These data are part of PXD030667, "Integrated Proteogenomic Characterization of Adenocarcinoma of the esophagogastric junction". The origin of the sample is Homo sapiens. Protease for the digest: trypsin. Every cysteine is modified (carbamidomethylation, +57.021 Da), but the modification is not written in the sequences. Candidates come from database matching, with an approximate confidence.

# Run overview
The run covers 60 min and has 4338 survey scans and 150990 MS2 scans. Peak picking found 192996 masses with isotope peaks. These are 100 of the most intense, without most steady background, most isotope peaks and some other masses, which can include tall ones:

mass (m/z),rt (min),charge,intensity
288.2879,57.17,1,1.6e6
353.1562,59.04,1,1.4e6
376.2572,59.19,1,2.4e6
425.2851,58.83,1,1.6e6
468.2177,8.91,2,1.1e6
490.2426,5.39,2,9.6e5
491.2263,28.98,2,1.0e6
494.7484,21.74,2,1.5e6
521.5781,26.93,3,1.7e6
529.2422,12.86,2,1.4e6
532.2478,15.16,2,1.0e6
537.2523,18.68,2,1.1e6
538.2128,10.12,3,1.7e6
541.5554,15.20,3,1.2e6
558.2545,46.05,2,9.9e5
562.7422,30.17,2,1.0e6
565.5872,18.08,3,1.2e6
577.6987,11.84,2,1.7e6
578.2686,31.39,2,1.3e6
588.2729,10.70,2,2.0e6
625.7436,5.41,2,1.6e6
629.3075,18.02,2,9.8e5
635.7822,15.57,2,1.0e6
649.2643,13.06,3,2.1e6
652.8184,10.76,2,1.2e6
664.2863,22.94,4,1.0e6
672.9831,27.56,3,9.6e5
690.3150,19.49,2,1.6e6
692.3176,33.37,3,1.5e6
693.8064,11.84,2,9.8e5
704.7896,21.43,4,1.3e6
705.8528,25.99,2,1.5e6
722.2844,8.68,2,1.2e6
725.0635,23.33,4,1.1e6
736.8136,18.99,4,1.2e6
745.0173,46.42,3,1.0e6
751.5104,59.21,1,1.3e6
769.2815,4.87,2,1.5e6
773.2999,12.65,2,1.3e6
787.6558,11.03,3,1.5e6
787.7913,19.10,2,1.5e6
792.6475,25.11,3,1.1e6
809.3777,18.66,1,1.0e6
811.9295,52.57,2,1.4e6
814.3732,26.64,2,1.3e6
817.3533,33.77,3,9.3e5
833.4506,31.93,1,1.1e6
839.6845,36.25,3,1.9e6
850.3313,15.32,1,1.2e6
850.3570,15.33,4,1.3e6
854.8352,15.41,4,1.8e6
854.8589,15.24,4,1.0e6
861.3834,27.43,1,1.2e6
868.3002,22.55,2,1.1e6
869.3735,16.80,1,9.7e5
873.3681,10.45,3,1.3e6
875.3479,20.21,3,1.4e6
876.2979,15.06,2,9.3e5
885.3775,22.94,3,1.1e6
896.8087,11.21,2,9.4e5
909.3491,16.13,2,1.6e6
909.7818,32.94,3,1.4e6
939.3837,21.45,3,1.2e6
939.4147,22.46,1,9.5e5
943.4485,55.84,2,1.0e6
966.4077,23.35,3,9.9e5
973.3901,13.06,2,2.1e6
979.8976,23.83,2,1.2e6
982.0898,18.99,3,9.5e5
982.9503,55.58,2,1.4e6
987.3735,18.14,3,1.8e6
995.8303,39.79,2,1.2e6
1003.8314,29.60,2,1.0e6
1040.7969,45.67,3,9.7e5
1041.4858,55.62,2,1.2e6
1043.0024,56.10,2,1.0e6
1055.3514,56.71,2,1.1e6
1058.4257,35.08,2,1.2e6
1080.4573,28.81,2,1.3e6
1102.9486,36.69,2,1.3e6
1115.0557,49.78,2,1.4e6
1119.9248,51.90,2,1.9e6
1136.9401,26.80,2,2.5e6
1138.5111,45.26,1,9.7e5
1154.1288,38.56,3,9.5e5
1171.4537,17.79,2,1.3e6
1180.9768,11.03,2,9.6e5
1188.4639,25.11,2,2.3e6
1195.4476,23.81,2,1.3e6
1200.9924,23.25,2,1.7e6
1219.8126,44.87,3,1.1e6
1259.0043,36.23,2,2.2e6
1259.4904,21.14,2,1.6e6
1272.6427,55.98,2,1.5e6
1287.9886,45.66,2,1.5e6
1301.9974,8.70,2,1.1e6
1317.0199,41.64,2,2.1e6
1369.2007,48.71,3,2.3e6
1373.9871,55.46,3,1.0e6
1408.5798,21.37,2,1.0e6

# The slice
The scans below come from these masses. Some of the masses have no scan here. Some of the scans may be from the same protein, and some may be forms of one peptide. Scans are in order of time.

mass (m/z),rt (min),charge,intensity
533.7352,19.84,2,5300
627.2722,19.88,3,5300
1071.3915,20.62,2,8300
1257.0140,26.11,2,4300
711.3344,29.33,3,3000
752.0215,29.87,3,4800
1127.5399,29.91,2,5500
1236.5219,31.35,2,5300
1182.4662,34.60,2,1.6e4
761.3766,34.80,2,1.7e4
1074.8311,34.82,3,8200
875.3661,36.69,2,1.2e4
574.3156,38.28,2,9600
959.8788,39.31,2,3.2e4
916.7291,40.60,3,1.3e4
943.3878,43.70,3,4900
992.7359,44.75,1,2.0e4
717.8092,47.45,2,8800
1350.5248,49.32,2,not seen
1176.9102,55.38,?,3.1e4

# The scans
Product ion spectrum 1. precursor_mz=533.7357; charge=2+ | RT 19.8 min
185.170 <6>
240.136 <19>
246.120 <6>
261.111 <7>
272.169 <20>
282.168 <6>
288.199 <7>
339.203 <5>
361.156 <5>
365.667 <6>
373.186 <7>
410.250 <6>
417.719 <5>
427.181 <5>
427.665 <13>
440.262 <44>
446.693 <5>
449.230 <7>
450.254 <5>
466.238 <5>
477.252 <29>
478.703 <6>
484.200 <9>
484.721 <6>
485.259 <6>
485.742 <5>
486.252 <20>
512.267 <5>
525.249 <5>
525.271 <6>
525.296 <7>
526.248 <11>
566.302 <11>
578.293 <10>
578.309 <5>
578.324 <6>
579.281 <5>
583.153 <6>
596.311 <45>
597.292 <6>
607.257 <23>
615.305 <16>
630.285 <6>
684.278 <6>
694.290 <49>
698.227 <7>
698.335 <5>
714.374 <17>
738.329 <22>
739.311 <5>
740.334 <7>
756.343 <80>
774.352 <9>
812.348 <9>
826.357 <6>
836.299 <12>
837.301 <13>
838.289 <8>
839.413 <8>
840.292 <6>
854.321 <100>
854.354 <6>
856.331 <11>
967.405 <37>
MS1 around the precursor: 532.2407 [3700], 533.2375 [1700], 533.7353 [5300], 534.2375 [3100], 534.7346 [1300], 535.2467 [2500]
Call: VLCSS(+79.97)PAPR (99%)
Protein: Palmitoyltransferase ZDHHC5 (ZDHHC5, Q9C0B5)
Peak assignments: 272.169 is y2 | 440.262 is y4 | 607.257 is y5 | 694.290 is y6 | 854.321 is y7 | 427.665 is y7^2+ | 967.405 is y8 | 484.200 is y8^2+ | 373.186 is b3 | 596.311 is y6-H3PO4 | 756.343 is y7-H3PO4 | 836.299 is y7-H2O | 837.301 is y7-NH3 | 361.156 is int. LCS

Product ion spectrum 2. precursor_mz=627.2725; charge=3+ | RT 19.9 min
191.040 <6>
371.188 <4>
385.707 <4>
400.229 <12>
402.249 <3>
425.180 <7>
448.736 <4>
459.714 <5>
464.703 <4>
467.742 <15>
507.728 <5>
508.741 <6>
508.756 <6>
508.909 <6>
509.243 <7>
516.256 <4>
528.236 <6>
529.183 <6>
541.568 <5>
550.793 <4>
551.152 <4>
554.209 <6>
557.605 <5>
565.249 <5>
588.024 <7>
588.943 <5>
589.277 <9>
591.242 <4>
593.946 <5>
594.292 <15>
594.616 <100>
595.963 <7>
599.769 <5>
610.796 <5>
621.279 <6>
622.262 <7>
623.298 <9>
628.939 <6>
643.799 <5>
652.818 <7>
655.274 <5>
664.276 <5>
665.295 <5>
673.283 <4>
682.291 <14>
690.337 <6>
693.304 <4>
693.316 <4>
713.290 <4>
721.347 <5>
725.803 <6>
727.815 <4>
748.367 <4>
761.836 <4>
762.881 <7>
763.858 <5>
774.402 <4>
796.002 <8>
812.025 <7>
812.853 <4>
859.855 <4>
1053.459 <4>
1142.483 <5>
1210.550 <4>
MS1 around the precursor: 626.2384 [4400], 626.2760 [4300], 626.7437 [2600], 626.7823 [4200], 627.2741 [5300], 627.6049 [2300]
Call: WATHGEPS(+79.97)PVNSHPQR (75%) or WATHGEPSPVNS(+79.97)HPQR (15%)
Positional isomers that this scan does not fully resolve.
Protein: Glutamine--fructose-6-phosphate aminotransferase [isomerizing] 1 (GFPT1, Q06210)
Peak assignments (first sequence): 400.229 is y3 | 467.742 is y8^2+ | 599.769 is y10^2+ | 541.568 is y14^3+ | 565.249 is y15^3+ | 682.291 is b6 | 664.276 is b6-H2O | 594.616 is prec-H3PO4^3+ | 621.279 is prec-H2O^3+

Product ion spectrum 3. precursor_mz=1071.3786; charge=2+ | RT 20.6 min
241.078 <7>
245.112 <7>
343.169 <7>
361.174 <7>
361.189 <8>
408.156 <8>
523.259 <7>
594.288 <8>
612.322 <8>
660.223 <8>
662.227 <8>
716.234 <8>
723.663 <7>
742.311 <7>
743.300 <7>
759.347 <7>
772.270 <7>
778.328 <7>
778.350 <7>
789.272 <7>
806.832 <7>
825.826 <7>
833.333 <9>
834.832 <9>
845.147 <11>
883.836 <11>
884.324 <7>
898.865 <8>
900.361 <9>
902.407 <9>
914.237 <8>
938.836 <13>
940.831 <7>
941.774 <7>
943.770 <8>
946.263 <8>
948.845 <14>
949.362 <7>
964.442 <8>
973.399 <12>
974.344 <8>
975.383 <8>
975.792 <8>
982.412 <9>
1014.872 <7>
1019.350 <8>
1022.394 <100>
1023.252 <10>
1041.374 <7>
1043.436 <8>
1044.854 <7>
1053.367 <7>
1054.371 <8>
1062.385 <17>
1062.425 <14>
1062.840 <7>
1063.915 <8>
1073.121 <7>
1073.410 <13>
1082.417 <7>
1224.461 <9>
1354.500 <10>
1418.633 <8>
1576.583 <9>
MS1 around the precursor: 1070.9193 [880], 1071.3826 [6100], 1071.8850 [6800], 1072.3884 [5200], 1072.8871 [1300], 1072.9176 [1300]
Call: none found

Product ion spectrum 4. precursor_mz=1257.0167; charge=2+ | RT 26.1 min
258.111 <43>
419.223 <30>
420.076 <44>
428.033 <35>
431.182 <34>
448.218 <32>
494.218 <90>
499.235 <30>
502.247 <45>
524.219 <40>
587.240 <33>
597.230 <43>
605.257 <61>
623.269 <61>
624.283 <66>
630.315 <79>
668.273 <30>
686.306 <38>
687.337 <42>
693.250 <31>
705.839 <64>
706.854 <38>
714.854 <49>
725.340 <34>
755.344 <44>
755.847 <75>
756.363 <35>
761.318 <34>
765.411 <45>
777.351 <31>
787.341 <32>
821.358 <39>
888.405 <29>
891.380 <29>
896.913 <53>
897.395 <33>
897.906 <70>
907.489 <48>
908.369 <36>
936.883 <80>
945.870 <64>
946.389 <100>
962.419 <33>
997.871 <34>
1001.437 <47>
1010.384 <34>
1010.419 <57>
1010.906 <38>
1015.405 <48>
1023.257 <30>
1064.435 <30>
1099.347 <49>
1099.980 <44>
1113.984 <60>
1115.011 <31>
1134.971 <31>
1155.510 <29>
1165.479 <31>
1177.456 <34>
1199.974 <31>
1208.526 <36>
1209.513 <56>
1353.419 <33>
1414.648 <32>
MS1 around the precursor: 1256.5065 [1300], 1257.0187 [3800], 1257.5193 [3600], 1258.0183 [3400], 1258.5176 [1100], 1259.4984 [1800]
Call: TSSFAEPGGGGGGGGGGPGGSAS(+79.97)GPGGTGGGK (75%) or TSSFAEPGGGGGGGGGGPGGS(+79.97)ASGPGGTGGGK (15%)
Positional isomers that this scan does not fully resolve.
Protein: Glycogen synthase kinase-3 alpha (GSK3A, P49840)
Peak assignments (first sequence): 419.223 is y5 | 630.315 is y8 | 687.337 is y9 | 1010.419 is y27^2+ | 494.218 is b5 | 623.269 is b6 | 777.351 is b8 | 891.380 is b10 | 756.363 is y10-H3PO4 | 896.913 is y26-H3PO4^2+ | 936.883 is y26-H2O^2+ | 1113.984 is y30-H3PO4^2+ | 258.111 is b3-H2O | 605.257 is b6-H2O

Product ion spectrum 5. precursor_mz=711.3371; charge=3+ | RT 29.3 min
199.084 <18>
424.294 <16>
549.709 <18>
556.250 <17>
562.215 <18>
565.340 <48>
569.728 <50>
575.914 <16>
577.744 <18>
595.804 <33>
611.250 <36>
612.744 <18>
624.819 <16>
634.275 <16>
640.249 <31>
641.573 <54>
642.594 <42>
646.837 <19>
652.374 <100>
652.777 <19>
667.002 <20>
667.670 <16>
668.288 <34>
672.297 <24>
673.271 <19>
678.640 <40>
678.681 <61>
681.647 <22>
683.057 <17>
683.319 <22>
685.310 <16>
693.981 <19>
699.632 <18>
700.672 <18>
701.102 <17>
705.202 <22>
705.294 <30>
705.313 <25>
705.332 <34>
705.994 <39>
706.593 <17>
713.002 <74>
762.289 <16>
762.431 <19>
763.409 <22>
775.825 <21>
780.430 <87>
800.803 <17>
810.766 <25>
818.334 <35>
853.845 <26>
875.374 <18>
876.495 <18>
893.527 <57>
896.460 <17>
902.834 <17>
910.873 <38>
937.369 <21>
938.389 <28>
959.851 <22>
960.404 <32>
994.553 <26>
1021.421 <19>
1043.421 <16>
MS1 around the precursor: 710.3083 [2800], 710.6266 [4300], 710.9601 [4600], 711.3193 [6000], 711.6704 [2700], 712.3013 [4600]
Call: SRPSS(+79.97)DLNNSTLQSPAHLK (40%) or S(+79.97)RPSSDLNNSTLQSPAHLK (30%) or SRPS(+79.97)SDLNNSTLQSPAHLK (20%)
Positional isomers that this scan does not fully resolve.
Protein: Serine/threonine-protein kinase MARK1 (MARK1, Q9P0L2)
Peak assignments (first sequence): 565.340 is y5 | 652.374 is y6 | 780.430 is y7 | 893.527 is y8 | 994.553 is y9 | 937.369 is b8 | 569.728 is b10^2+ | 762.431 is y7-H2O | 763.409 is y7-NH3 | 876.495 is y8-NH3 | 646.837 is y12-NH3^2+ | 611.250 is b11-H2O^2+ | 668.288 is b12-NH3^2+ | 775.825 is b14-NH3^2+ | 678.681 is prec-H3PO4^3+ | 705.332 is prec-H2O^3+

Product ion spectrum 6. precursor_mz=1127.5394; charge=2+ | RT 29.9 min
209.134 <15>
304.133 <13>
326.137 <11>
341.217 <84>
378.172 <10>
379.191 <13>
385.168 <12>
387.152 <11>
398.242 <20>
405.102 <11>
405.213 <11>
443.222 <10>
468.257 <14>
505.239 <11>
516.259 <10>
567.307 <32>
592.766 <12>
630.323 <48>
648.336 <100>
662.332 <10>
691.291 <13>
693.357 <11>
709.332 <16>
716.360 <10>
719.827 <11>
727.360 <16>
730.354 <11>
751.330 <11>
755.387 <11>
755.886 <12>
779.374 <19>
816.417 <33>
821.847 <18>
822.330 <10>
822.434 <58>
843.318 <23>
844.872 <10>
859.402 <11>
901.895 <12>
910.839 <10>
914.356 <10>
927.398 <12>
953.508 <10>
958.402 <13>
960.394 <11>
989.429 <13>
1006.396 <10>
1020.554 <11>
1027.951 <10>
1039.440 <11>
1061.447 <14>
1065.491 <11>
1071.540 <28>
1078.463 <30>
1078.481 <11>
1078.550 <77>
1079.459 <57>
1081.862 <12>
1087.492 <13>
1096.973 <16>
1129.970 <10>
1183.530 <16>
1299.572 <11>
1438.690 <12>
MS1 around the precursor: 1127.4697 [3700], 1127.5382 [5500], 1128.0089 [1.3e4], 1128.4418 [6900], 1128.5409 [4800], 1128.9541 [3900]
Call: YSKPTAPAPSAPPS(+79.97)PSAPEPPK (90%)
Protein: Protein AF-17 (MLLT6, P55198)
Peak assignments: 341.217 is y3 | 567.307 is y5 | 822.434 is y8 | 989.429 is y9 | 1183.530 is y11 | 719.827 is y14^2+ | 379.191 is b3 | 648.336 is b6 | 816.417 is b8 | 1071.540 is b11 | 953.508 is y20-H3PO4^2+ | 630.323 is b6-H2O | 727.360 is b7-H2O | 716.360 is b15-H3PO4^2+ | 1078.550 is prec-H3PO4^2+ | 385.168 is int. SAPE

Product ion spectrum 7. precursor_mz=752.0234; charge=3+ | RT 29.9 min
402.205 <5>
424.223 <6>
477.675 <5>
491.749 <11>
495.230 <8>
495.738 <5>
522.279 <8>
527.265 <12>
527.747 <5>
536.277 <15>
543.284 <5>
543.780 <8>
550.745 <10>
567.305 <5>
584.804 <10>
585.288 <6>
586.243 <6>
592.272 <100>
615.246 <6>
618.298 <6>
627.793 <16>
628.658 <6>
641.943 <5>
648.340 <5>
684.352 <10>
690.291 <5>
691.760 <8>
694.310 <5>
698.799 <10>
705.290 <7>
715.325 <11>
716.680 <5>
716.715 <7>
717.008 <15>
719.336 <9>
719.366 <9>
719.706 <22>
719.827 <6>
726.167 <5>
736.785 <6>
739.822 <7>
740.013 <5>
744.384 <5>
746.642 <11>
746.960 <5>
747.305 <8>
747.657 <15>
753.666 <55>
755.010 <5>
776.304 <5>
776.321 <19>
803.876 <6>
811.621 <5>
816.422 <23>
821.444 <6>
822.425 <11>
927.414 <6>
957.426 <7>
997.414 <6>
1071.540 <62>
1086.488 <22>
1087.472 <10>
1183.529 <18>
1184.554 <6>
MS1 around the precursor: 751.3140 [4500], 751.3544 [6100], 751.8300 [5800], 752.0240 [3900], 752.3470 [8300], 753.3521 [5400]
Same neutral mass as scan 6, in a different charge state and at about the same time. Recurring here: that scan's b6, b8, b11, y5, y8, y11 and y14^2+.
Call: YSKPTAPAPSAPPS(+79.97)PSAPEPPK (70%) or YSKPTAPAPSAPPSPS(+79.97)APEPPK (15%)
Positional isomers that this scan does not fully resolve.
Protein: Protein AF-17 (MLLT6, P55198)
Peak assignments (first sequence): 567.305 is y5 | 822.425 is y8 | 495.230 is y9^2+ | 1086.488 is y10 | 1183.529 is y11 | 592.272 is y11^2+ | 627.793 is y12^2+ | 719.827 is y14^2+ | 803.876 is y16^2+ | 648.340 is b6 | 816.422 is b8 | 1071.540 is b11 | 536.277 is b11^2+ | 584.804 is b12^2+ | 957.426 is b19^2+ | 543.284 is y11-H3PO4^2+ | 491.749 is b10-H2O^2+ | 527.265 is b11-H2O^2+ | 719.366 is prec-H3PO4^3+ | 719.706 is prec-H3PO4^3+ isotope

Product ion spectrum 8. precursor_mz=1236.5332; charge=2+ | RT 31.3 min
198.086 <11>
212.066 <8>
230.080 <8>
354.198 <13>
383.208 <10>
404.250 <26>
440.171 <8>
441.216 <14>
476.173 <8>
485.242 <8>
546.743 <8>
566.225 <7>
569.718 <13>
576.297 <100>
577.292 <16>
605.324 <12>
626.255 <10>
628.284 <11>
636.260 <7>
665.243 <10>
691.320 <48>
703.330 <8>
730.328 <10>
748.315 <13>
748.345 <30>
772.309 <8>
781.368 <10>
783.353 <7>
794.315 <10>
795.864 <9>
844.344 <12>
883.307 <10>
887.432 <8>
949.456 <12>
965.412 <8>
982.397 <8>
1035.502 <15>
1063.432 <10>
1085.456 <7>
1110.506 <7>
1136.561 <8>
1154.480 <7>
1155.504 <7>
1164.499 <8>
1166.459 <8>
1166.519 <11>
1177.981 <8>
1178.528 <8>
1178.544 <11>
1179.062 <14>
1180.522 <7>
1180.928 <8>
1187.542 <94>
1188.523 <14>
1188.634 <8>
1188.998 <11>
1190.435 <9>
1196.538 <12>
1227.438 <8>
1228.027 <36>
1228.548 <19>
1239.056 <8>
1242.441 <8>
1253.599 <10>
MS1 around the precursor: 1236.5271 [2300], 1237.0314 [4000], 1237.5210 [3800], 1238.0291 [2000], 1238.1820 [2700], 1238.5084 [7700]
Call: RQS(+79.97)SPSCGPVAETSSIGN(+0.98)GDGISK (65%)
Protein: Mitogen-activated protein kinase kinase kinase kinase 5 (MAP4K5, Q9Y4K4), if the peptide is right
Peak assignments: 404.250 is y4 | 576.297 is y6 | 691.320 is y7 | 748.345 is y8 | 1035.502 is y11 | 1136.561 is y12 | 636.260 is b5 | 883.307 is b7 | 1063.432 is b21^2+ | 730.328 is y8-H2O | 1085.456 is y22-H2O^2+ | 441.216 is b4-H3PO4 | 1154.480 is b23-H2O^2+ | 1187.542 is prec-H3PO4^2+ | 1228.027 is prec-NH3^2+

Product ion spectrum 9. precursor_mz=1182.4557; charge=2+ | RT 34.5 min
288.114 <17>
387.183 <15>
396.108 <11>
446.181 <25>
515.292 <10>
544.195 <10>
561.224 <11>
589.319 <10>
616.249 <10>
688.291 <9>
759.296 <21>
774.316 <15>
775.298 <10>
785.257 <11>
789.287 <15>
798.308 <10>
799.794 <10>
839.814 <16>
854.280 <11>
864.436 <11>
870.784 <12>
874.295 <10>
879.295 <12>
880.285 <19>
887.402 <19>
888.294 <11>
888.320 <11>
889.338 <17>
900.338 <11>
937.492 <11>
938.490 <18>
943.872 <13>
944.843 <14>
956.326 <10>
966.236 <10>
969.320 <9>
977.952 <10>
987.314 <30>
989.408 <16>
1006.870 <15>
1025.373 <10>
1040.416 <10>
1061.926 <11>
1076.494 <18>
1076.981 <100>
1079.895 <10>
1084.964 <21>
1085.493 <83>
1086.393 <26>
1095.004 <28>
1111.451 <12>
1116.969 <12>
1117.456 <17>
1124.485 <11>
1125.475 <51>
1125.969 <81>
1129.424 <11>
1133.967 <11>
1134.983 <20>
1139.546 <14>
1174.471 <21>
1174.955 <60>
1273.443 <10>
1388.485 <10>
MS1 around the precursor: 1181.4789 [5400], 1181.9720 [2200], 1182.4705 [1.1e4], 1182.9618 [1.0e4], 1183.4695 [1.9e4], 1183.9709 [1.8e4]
Call: ECRTS(+79.97)ASDVDADNNCLGTEVA (60%) or ECRT(+79.97)SASDVDADNNCLGTEVA (35%)
Positional isomers that this scan does not fully resolve.
Protein: Semaphorin-4A (SEMA4A, Q9H3S1)
Peak assignments (first sequence): 589.319 is y6 | 446.181 is b3 | 785.257 is b6 | 987.314 is b8 | 1086.393 is b9 | 888.294 is b15^2+ | 944.843 is b16^2+ | 616.249 is b5-H3PO4 | 774.316 is b7-H3PO4 | 854.280 is b7-H2O | 889.338 is b8-H3PO4 | 969.320 is b8-H2O | 1174.471 is b11-H3PO4 | 759.296 is b14-H3PO4^2+ | 879.295 is b15-H2O^2+ | 1079.895 is b19-NH3^2+ | 1129.424 is b20-NH3^2+ | 387.183 is int. GTEV

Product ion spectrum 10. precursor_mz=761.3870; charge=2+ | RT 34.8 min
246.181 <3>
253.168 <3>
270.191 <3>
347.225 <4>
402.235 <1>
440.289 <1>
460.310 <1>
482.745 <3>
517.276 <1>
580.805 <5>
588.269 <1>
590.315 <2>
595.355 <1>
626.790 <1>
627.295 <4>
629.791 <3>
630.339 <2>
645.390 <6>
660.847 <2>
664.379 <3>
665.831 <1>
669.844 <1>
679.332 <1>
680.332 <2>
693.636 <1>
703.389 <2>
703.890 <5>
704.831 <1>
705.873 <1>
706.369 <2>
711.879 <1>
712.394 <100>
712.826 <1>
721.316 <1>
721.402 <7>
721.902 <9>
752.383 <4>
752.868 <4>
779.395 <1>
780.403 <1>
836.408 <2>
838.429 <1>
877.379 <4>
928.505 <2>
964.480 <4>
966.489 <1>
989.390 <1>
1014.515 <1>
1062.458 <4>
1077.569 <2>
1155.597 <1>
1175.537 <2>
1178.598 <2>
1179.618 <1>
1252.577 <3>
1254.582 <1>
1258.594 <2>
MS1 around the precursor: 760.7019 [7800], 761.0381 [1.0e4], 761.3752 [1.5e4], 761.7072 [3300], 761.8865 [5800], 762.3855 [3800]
Call: LRPEVS(+79.97)DGQITVK (99%)
Protein: Palmitoyltransferase ZDHHC5 (ZDHHC5, Q9C0B5)
Peak assignments: 246.181 is y2 | 347.225 is y3 | 460.310 is y4 | 645.390 is y6 | 1252.577 is y11 | 626.790 is y11^2+ | 270.191 is b2 | 595.355 is b5 | 877.379 is b7 | 1062.458 is b9 | 1175.537 is b10 | 588.269 is b10^2+ | 928.505 is y9-H3PO4 | 253.168 is b2-NH3 | 664.379 is b6-H3PO4 | 779.395 is b7-H3PO4 | 964.480 is b9-H3PO4 | 482.745 is b9-H3PO4^2+ | 1077.569 is b10-H3PO4 | 1178.598 is b11-H3PO4 | 1258.594 is b11-H2O | 629.791 is b11-H2O^2+ | 679.332 is b12-H2O^2+ | 712.394 is prec-H3PO4^2+ | 752.383 is prec-H2O^2+ | 752.868 is prec-NH3^2+

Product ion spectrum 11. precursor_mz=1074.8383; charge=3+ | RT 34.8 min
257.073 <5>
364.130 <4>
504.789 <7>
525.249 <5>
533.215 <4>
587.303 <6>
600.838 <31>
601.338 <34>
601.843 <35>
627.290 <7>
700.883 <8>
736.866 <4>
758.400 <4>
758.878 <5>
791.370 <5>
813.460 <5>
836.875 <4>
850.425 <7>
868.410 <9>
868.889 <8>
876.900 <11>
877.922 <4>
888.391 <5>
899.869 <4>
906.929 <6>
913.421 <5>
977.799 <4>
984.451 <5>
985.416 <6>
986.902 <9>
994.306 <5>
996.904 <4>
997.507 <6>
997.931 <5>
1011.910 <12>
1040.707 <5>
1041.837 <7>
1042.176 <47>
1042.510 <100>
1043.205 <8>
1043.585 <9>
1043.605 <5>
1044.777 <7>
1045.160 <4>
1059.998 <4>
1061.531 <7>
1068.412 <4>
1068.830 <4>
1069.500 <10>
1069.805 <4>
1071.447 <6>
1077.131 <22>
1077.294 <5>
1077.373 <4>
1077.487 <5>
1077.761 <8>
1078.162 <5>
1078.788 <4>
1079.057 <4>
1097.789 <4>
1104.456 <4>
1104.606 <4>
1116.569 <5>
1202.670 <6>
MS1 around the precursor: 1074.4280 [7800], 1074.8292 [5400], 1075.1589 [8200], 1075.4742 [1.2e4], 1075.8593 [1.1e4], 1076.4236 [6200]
Call: T(+79.97)KSKGS(+79.97)LEITESQSADAEPPPPPKPDLSR (15%) or T(+79.97)KS(+79.97)KGSLEITESQSADAEPPPPPKPDLSR (10%) or TKS(+79.97)KGS(+79.97)LEITESQSADAEPPPPPKPDLSR (5%) or T(+79.97)KSKGSLEITES(+79.97)QSADAEPPPPPKPDLSR (5%)
Positional isomers that this scan does not fully resolve.
Protein: Palmitoyltransferase ZDHHC5 (ZDHHC5, Q9C0B5), if the peptide is right
Peak assignments (first sequence): 600.838 is y11^2+ | 700.883 is y13^2+ | 758.400 is y14^2+ | 1059.998 is y20^2+ | 1116.569 is y21^2+ | 525.249 is b4 | 1104.456 is b9 | 1011.910 is b18^2+ | 1042.176 is prec-H3PO4^3+ | 1068.830 is prec-H2O^3+ | 601.338 is y11^2+ isotope | 601.843 is y11^2+ 2nd isotope | 1042.510 is prec-H3PO4^3+ isotope

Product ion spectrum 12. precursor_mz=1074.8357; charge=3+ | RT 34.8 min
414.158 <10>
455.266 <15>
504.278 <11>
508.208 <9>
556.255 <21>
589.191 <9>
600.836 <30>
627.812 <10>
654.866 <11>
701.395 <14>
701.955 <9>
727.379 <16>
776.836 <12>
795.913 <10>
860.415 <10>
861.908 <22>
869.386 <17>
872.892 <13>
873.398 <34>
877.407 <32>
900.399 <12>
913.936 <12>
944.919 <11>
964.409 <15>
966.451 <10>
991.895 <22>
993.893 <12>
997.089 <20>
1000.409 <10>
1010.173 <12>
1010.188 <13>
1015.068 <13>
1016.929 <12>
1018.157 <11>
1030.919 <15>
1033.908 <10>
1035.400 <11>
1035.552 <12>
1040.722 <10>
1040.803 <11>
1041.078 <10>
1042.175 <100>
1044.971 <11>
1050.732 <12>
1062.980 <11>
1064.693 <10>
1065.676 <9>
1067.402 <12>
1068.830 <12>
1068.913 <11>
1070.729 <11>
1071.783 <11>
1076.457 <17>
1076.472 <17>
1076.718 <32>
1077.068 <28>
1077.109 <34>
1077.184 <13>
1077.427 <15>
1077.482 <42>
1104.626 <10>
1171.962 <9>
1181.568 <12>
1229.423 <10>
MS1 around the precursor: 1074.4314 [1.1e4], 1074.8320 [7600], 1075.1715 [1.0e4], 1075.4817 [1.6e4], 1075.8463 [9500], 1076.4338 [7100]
Call: T(+79.97)KSKGSLEITESQS(+79.97)ADAEPPPPPKPDLSR (10%) or TKS(+79.97)KGSLEITESQS(+79.97)ADAEPPPPPKPDLSR (5%) or T(+79.97)KSKGSLEITES(+79.97)QSADAEPPPPPKPDLSR (5%) or TKSKGS(+79.97)LEITESQS(+79.97)ADAEPPPPPKPDLSR (5%)
Positional isomers that this scan does not fully resolve.
Protein: Palmitoyltransferase ZDHHC5 (ZDHHC5, Q9C0B5), if the peptide is right
Peak assignments (first sequence): 455.266 is y8^2+ | 600.836 is y11^2+ | 877.407 is y16^2+ | 627.812 is b11^2+ | 508.208 is b4-NH3 | 1042.175 is prec-H3PO4^3+ | 1068.830 is prec-H2O^3+

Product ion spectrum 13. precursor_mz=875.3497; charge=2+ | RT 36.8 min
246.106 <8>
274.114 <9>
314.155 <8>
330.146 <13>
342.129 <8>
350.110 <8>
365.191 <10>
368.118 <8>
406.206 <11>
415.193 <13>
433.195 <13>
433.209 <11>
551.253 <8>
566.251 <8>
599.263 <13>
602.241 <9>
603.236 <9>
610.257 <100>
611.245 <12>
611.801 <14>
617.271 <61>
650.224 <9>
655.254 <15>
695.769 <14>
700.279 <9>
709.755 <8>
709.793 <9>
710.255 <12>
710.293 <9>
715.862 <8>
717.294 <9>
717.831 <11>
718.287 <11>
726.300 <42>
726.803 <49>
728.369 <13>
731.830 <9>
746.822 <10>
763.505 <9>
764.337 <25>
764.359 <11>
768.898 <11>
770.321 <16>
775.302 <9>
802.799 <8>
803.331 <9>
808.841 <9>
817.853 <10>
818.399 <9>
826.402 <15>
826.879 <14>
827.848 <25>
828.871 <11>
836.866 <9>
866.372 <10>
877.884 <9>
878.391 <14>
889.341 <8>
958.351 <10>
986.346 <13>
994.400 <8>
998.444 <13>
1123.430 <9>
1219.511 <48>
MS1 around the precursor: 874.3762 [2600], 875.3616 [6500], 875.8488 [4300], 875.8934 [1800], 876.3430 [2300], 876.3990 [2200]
Call: ISS(+79.97)YPEDNFPDEEK (70%) or IS(+79.97)SYPEDNFPDEEK (20%)
Positional isomers that this scan does not fully resolve.
Protein: Mitogen-activated protein kinase kinase kinase kinase 5 (MAP4K5, Q9Y4K4)
Peak assignments (first sequence): 617.271 is y5 | 764.337 is y6 | 878.391 is y7 | 1219.511 is y10 | 610.257 is y10^2+ | 775.302 is y12^2+ | 368.118 is b3 | 986.346 is b8 | 599.263 is y5-H2O | 726.300 is y12-H3PO4^2+ | 350.110 is b3-H2O | 433.209 is b4-H3PO4 | 958.351 is a8 | 342.129 is int. PED | 603.236 is int. PEDNF | 726.803 is y12-H3PO4^2+ isotope

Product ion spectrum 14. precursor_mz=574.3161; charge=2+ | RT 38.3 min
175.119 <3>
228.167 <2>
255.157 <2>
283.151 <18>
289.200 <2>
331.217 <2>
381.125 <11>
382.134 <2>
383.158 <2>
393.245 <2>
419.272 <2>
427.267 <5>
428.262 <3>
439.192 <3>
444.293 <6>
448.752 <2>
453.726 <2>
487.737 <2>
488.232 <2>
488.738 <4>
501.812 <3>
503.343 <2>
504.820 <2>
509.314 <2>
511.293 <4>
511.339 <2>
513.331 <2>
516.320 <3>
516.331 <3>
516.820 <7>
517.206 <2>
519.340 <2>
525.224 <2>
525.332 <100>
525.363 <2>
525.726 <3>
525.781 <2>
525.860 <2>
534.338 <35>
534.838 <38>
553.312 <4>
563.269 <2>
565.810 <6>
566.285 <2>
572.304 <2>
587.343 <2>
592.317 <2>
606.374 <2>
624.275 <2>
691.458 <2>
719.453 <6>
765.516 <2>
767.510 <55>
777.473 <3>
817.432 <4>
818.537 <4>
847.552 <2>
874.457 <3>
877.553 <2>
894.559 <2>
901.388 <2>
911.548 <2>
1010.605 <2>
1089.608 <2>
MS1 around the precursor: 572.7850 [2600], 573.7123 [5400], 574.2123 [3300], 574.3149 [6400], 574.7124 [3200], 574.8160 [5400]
Call: RGS(+79.97)PLLIGVR (99%)
Protein: Glutamine--fructose-6-phosphate aminotransferase [isomerizing] 1 (GFPT1, Q06210) (or a close relative)
Peak assignments: 175.119 is y1 | 444.293 is y4 | 767.510 is y7 | 381.125 is b3 | 817.432 is b7 | 874.457 is b8 | 427.267 is y4-NH3 | 283.151 is b3-H3PO4 | 606.374 is b6-H3PO4 | 719.453 is b7-H3PO4 | 525.332 is prec-H3PO4^2+ | 565.810 is prec-NH3^2+

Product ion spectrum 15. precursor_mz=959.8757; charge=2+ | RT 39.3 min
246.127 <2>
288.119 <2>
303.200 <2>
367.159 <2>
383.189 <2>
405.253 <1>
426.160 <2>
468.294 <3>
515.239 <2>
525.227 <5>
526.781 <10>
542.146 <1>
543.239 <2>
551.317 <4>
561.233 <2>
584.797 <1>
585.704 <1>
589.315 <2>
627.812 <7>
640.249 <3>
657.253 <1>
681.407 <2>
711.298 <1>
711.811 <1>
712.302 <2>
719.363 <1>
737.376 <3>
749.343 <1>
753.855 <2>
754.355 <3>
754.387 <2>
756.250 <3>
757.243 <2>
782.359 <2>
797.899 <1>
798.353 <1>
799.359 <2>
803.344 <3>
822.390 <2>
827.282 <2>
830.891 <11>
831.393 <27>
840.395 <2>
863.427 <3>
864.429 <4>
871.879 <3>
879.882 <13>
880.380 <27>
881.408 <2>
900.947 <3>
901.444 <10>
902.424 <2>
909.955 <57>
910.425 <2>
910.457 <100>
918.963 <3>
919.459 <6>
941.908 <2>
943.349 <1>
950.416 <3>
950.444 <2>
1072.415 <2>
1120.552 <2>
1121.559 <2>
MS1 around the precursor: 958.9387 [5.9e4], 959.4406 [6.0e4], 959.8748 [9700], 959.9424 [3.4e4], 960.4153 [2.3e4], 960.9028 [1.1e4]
Call: TSAS(+79.97)DVDADNNCLGTEVA (50%) or TS(+79.97)ASDVDADNNCLGTEVA (25%) or T(+79.97)SASDVDADNNCLGTEVA (10%)
Positional isomers that this scan does not fully resolve.
Protein: Semaphorin-4A (SEMA4A, Q9H3S1)
Peak assignments (first sequence): 589.315 is y6 | 749.343 is y7 | 542.146 is b5 | 756.250 is b7 | 827.282 is b8 | 543.239 is b6-H3PO4 | 1072.415 is b11-H3PO4

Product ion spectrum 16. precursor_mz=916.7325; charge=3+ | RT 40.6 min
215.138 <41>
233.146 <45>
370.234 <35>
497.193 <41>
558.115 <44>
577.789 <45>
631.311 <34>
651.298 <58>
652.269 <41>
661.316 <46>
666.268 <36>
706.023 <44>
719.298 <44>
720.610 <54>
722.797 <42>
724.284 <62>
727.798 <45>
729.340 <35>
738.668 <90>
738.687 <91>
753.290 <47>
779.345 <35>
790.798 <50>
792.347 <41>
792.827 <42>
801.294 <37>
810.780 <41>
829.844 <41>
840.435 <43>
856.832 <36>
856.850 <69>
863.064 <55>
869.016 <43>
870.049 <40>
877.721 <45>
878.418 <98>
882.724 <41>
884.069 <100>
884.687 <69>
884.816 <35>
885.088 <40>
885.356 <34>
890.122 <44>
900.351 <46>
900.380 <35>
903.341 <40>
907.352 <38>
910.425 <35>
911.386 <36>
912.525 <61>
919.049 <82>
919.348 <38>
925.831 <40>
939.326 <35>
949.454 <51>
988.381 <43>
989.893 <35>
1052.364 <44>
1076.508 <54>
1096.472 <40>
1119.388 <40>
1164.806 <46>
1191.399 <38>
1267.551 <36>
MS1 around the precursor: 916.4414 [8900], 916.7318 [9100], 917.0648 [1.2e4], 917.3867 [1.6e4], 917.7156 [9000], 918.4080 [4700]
Call: KS(+79.97)EDSLLRNSDEEESASESELWK (30%) or KSEDS(+79.97)LLRNSDEEESASESELWK (15%) or KSEDSLLRNS(+79.97)DEEESASESELWK (15%)
Positional isomers that this scan does not fully resolve.
Protein: Protein FRA10AC1 (FRA10AC1, Q70Z53), if the peptide is right
Peak assignments (first sequence): 878.418 is y7 | 949.454 is y8 | 727.798 is b12^2+ | 792.347 is b13^2+ | 856.850 is b14^2+ | 900.380 is b15^2+ | 719.298 is b12-NH3^2+ | 884.069 is prec-H3PO4^3+

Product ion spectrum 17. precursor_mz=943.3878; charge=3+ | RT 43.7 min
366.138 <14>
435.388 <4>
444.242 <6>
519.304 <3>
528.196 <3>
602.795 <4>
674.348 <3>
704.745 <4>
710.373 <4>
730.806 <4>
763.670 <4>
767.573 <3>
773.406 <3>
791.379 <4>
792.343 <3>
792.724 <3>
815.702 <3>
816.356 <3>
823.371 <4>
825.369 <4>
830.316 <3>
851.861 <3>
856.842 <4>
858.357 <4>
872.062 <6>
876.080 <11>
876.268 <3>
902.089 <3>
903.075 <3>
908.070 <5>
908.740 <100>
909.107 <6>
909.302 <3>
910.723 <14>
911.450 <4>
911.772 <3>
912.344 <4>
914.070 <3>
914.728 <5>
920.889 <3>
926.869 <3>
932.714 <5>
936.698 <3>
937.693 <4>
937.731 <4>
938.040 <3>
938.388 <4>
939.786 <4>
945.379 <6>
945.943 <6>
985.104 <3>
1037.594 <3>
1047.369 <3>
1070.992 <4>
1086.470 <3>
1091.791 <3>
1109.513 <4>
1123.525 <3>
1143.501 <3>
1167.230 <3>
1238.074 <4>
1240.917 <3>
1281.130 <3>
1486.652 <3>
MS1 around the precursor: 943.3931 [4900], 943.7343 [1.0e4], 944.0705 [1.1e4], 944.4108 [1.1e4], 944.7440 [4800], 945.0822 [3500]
Call: KSEDSLLRNS(+79.97)DEEES(+79.97)ASESELWK (15%) or KSEDSLLRNS(+79.97)DEEESAS(+79.97)ESELWK (10%) or KS(+79.97)EDSLLRNSDEEES(+79.97)ASESELWK (5%) or KSEDSLLRNSDEEES(+79.97)AS(+79.97)ESELWK (5%)
Positional isomers that this scan does not fully resolve.
Protein: Protein FRA10AC1 (FRA10AC1, Q70Z53), if the peptide is right
Peak assignments (first sequence): 791.379 is y6 | 773.406 is b7 | 792.343 is b13^2+ | 856.842 is b14^2+ | 926.869 is b16-H3PO4^2+ | 910.723 is prec-H3PO4^3+ | 937.731 is prec-NH3^3+

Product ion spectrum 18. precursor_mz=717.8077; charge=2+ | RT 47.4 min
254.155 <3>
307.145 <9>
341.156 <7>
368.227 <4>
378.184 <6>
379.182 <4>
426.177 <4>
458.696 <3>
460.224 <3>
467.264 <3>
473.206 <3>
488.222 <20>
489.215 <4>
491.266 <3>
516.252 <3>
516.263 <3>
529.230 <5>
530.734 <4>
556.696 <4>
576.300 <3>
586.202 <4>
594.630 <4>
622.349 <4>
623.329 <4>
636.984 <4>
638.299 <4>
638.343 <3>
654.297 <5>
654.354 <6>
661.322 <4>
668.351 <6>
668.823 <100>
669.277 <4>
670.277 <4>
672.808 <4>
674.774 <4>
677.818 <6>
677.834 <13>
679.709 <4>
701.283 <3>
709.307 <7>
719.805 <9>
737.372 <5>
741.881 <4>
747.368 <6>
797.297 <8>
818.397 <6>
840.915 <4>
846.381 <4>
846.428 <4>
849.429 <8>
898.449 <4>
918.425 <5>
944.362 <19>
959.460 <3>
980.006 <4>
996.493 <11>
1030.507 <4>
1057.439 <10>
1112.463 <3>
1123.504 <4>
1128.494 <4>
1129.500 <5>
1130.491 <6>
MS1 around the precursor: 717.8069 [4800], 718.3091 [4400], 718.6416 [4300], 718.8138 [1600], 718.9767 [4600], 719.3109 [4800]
Call: RDS(+79.97)FPNFLACK (99%)
Protein: NADH dehydrogenase [ubiquinone] 1 beta subcomplex subunit 7 (NDUFB7, P17568)
Peak assignments: 307.145 is y2 | 378.184 is y3 | 491.266 is y4 | 638.343 is y5 | 849.429 is y7 | 996.493 is y8 | 586.202 is b4 | 797.297 is b6 | 944.362 is b7 | 1057.439 is b8 | 529.230 is b8^2+ | 1128.494 is b9 | 341.156 is b3-H3PO4 | 488.222 is b4-H3PO4 | 846.381 is b7-H3PO4 | 959.460 is b8-H3PO4 | 1030.507 is b9-H3PO4 | 668.823 is prec-H3PO4^2+ | 709.307 is prec-NH3^2+ | 1129.500 is b9 isotope

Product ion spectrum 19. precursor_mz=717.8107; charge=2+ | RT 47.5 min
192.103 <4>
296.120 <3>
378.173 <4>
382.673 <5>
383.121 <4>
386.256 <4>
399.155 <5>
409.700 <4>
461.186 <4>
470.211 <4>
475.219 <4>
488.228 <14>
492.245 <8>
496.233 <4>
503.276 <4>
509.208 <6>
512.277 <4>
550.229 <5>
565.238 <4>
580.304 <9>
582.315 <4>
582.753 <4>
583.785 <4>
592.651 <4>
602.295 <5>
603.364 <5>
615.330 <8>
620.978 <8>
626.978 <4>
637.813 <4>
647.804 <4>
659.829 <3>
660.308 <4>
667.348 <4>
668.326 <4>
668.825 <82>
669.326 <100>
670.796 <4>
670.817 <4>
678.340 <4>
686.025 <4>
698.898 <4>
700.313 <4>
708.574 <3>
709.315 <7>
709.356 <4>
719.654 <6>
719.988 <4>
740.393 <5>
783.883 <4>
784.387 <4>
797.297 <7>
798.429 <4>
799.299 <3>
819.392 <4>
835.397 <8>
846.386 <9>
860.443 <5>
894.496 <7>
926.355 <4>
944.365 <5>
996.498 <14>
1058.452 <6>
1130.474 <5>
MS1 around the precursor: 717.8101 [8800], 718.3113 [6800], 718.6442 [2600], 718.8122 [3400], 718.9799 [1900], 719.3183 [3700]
The same precursor as scan 18 and at about the same time. Shared peaks include scan 18's b6, b7 and y8.
Call: RDS(+79.97)FPNFLACK (99%)
Protein: NADH dehydrogenase [ubiquinone] 1 beta subcomplex subunit 7 (NDUFB7, P17568)
Peak assignments: 996.498 is y8 | 797.297 is b6 | 399.155 is b6^2+ | 944.365 is b7 | 488.228 is b4-H3PO4 | 846.386 is b7-H3PO4 | 926.355 is b7-H2O | 668.825 is prec-H3PO4^2+ | 669.326 is prec-H3PO4^2+ isotope

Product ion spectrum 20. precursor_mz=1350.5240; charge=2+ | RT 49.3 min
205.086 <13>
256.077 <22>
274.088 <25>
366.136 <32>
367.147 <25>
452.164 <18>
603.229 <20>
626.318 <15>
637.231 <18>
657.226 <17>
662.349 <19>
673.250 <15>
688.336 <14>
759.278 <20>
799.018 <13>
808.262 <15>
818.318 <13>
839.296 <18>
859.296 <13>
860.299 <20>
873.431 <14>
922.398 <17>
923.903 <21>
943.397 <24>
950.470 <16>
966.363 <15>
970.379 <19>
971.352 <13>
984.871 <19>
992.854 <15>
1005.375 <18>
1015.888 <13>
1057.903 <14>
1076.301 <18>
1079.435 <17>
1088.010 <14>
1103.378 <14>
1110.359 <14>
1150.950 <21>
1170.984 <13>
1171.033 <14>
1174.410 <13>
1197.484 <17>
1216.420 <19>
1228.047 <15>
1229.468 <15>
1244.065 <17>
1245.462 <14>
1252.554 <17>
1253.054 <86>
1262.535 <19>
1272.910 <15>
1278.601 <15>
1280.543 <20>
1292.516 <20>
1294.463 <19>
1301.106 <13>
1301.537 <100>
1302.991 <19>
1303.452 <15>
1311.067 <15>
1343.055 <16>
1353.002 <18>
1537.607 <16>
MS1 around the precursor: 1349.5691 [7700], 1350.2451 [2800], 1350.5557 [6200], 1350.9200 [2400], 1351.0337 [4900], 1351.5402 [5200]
Call: S(+79.97)EDSLLRNSDEEES(+79.97)ASESELWK (25%) or S(+79.97)EDSLLRNSDEEESAS(+79.97)ESELWK (20%) or S(+79.97)EDSLLRNS(+79.97)DEEESASESELWK (5%)
Positional isomers that this scan does not fully resolve.
Protein: Protein FRA10AC1 (FRA10AC1, Q70Z53), if the peptide is right
Peak assignments (first sequence): 662.349 is y5 | 1197.484 is b10 | 1301.537 is prec-H3PO4^2+

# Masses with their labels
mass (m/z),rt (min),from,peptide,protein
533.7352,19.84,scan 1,VLCSS(+79.97)PAPR,ZDHHC5
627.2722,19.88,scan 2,WATHGEPS(+79.97)PVNSHPQR (site uncertain),GFPT1
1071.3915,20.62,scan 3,unknown,-
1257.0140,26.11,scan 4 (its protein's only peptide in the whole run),TSSFAEPGGGGGGGGGGPGGSAS(+79.97)GPGGTGGGK (site uncertain),GSK3A (rests on one peptide)
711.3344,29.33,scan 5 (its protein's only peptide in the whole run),SRPSS(+79.97)DLNNSTLQSPAHLK (site uncertain),MARK1 (rests on one peptide)
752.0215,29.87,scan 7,YSKPTAPAPSAPPS(+79.97)PSAPEPPK (site uncertain),MLLT6
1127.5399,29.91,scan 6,YSKPTAPAPSAPPS(+79.97)PSAPEPPK,MLLT6
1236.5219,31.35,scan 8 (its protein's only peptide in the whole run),RQS(+79.97)SPSCGPVAETSSIGN(+0.98)GDGISK (uncertain),"MAP4K5, if the peptide is right (rests on one peptide)"
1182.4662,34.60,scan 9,ECRTS(+79.97)ASDVDADNNCLGTEVA (site uncertain),SEMA4A
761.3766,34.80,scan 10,LRPEVS(+79.97)DGQITVK,ZDHHC5
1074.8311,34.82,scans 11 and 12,T(+79.97)KSKGS(+79.97)LEITESQSADAEPPPPPKPDLSR (only a guess),"ZDHHC5, if the peptide is right"
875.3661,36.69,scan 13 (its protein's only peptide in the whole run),ISS(+79.97)YPEDNFPDEEK (site uncertain),MAP4K5 (rests on one peptide)
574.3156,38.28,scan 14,RGS(+79.97)PLLIGVR,GFPT1 (or a close relative)
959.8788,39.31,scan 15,TSAS(+79.97)DVDADNNCLGTEVA (site uncertain),SEMA4A
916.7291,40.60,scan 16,KS(+79.97)EDSLLRNSDEEESASESELWK (only a guess),"FRA10AC1, if the peptide is right"
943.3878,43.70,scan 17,KSEDSLLRNS(+79.97)DEEES(+79.97)ASESELWK (only a guess),"FRA10AC1, if the peptide is right"
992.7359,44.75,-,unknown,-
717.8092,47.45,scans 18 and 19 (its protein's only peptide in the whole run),RDS(+79.97)FPNFLACK,NDUFB7 (rests on one peptide)
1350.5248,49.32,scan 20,S(+79.97)EDSLLRNSDEEES(+79.97)ASESELWK (only a guess),"FRA10AC1, if the peptide is right"
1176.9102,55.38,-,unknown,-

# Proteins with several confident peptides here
- Scans 1 and 10: 2 peptides of Palmitoyltransferase ZDHHC5 (ZDHHC5, Q9C0B5). These scans cover residues 243-251 and 269-281 of its 715 residues. Scans 11 and 12 may belong here too.
- Scans 2 and 14: 2 peptides of Glutamine--fructose-6-phosphate aminotransferase [isomerizing] 1 (GFPT1, Q06210). These scans cover residues 96-111 and 203-212 of its 699 residues. 1 of the peptides could also come from a close relative.
- Scans 9 and 15: 2 peptides of Semaphorin-4A (SEMA4A, Q9H3S1). These scans cover residues 741-761 of its 761 residues.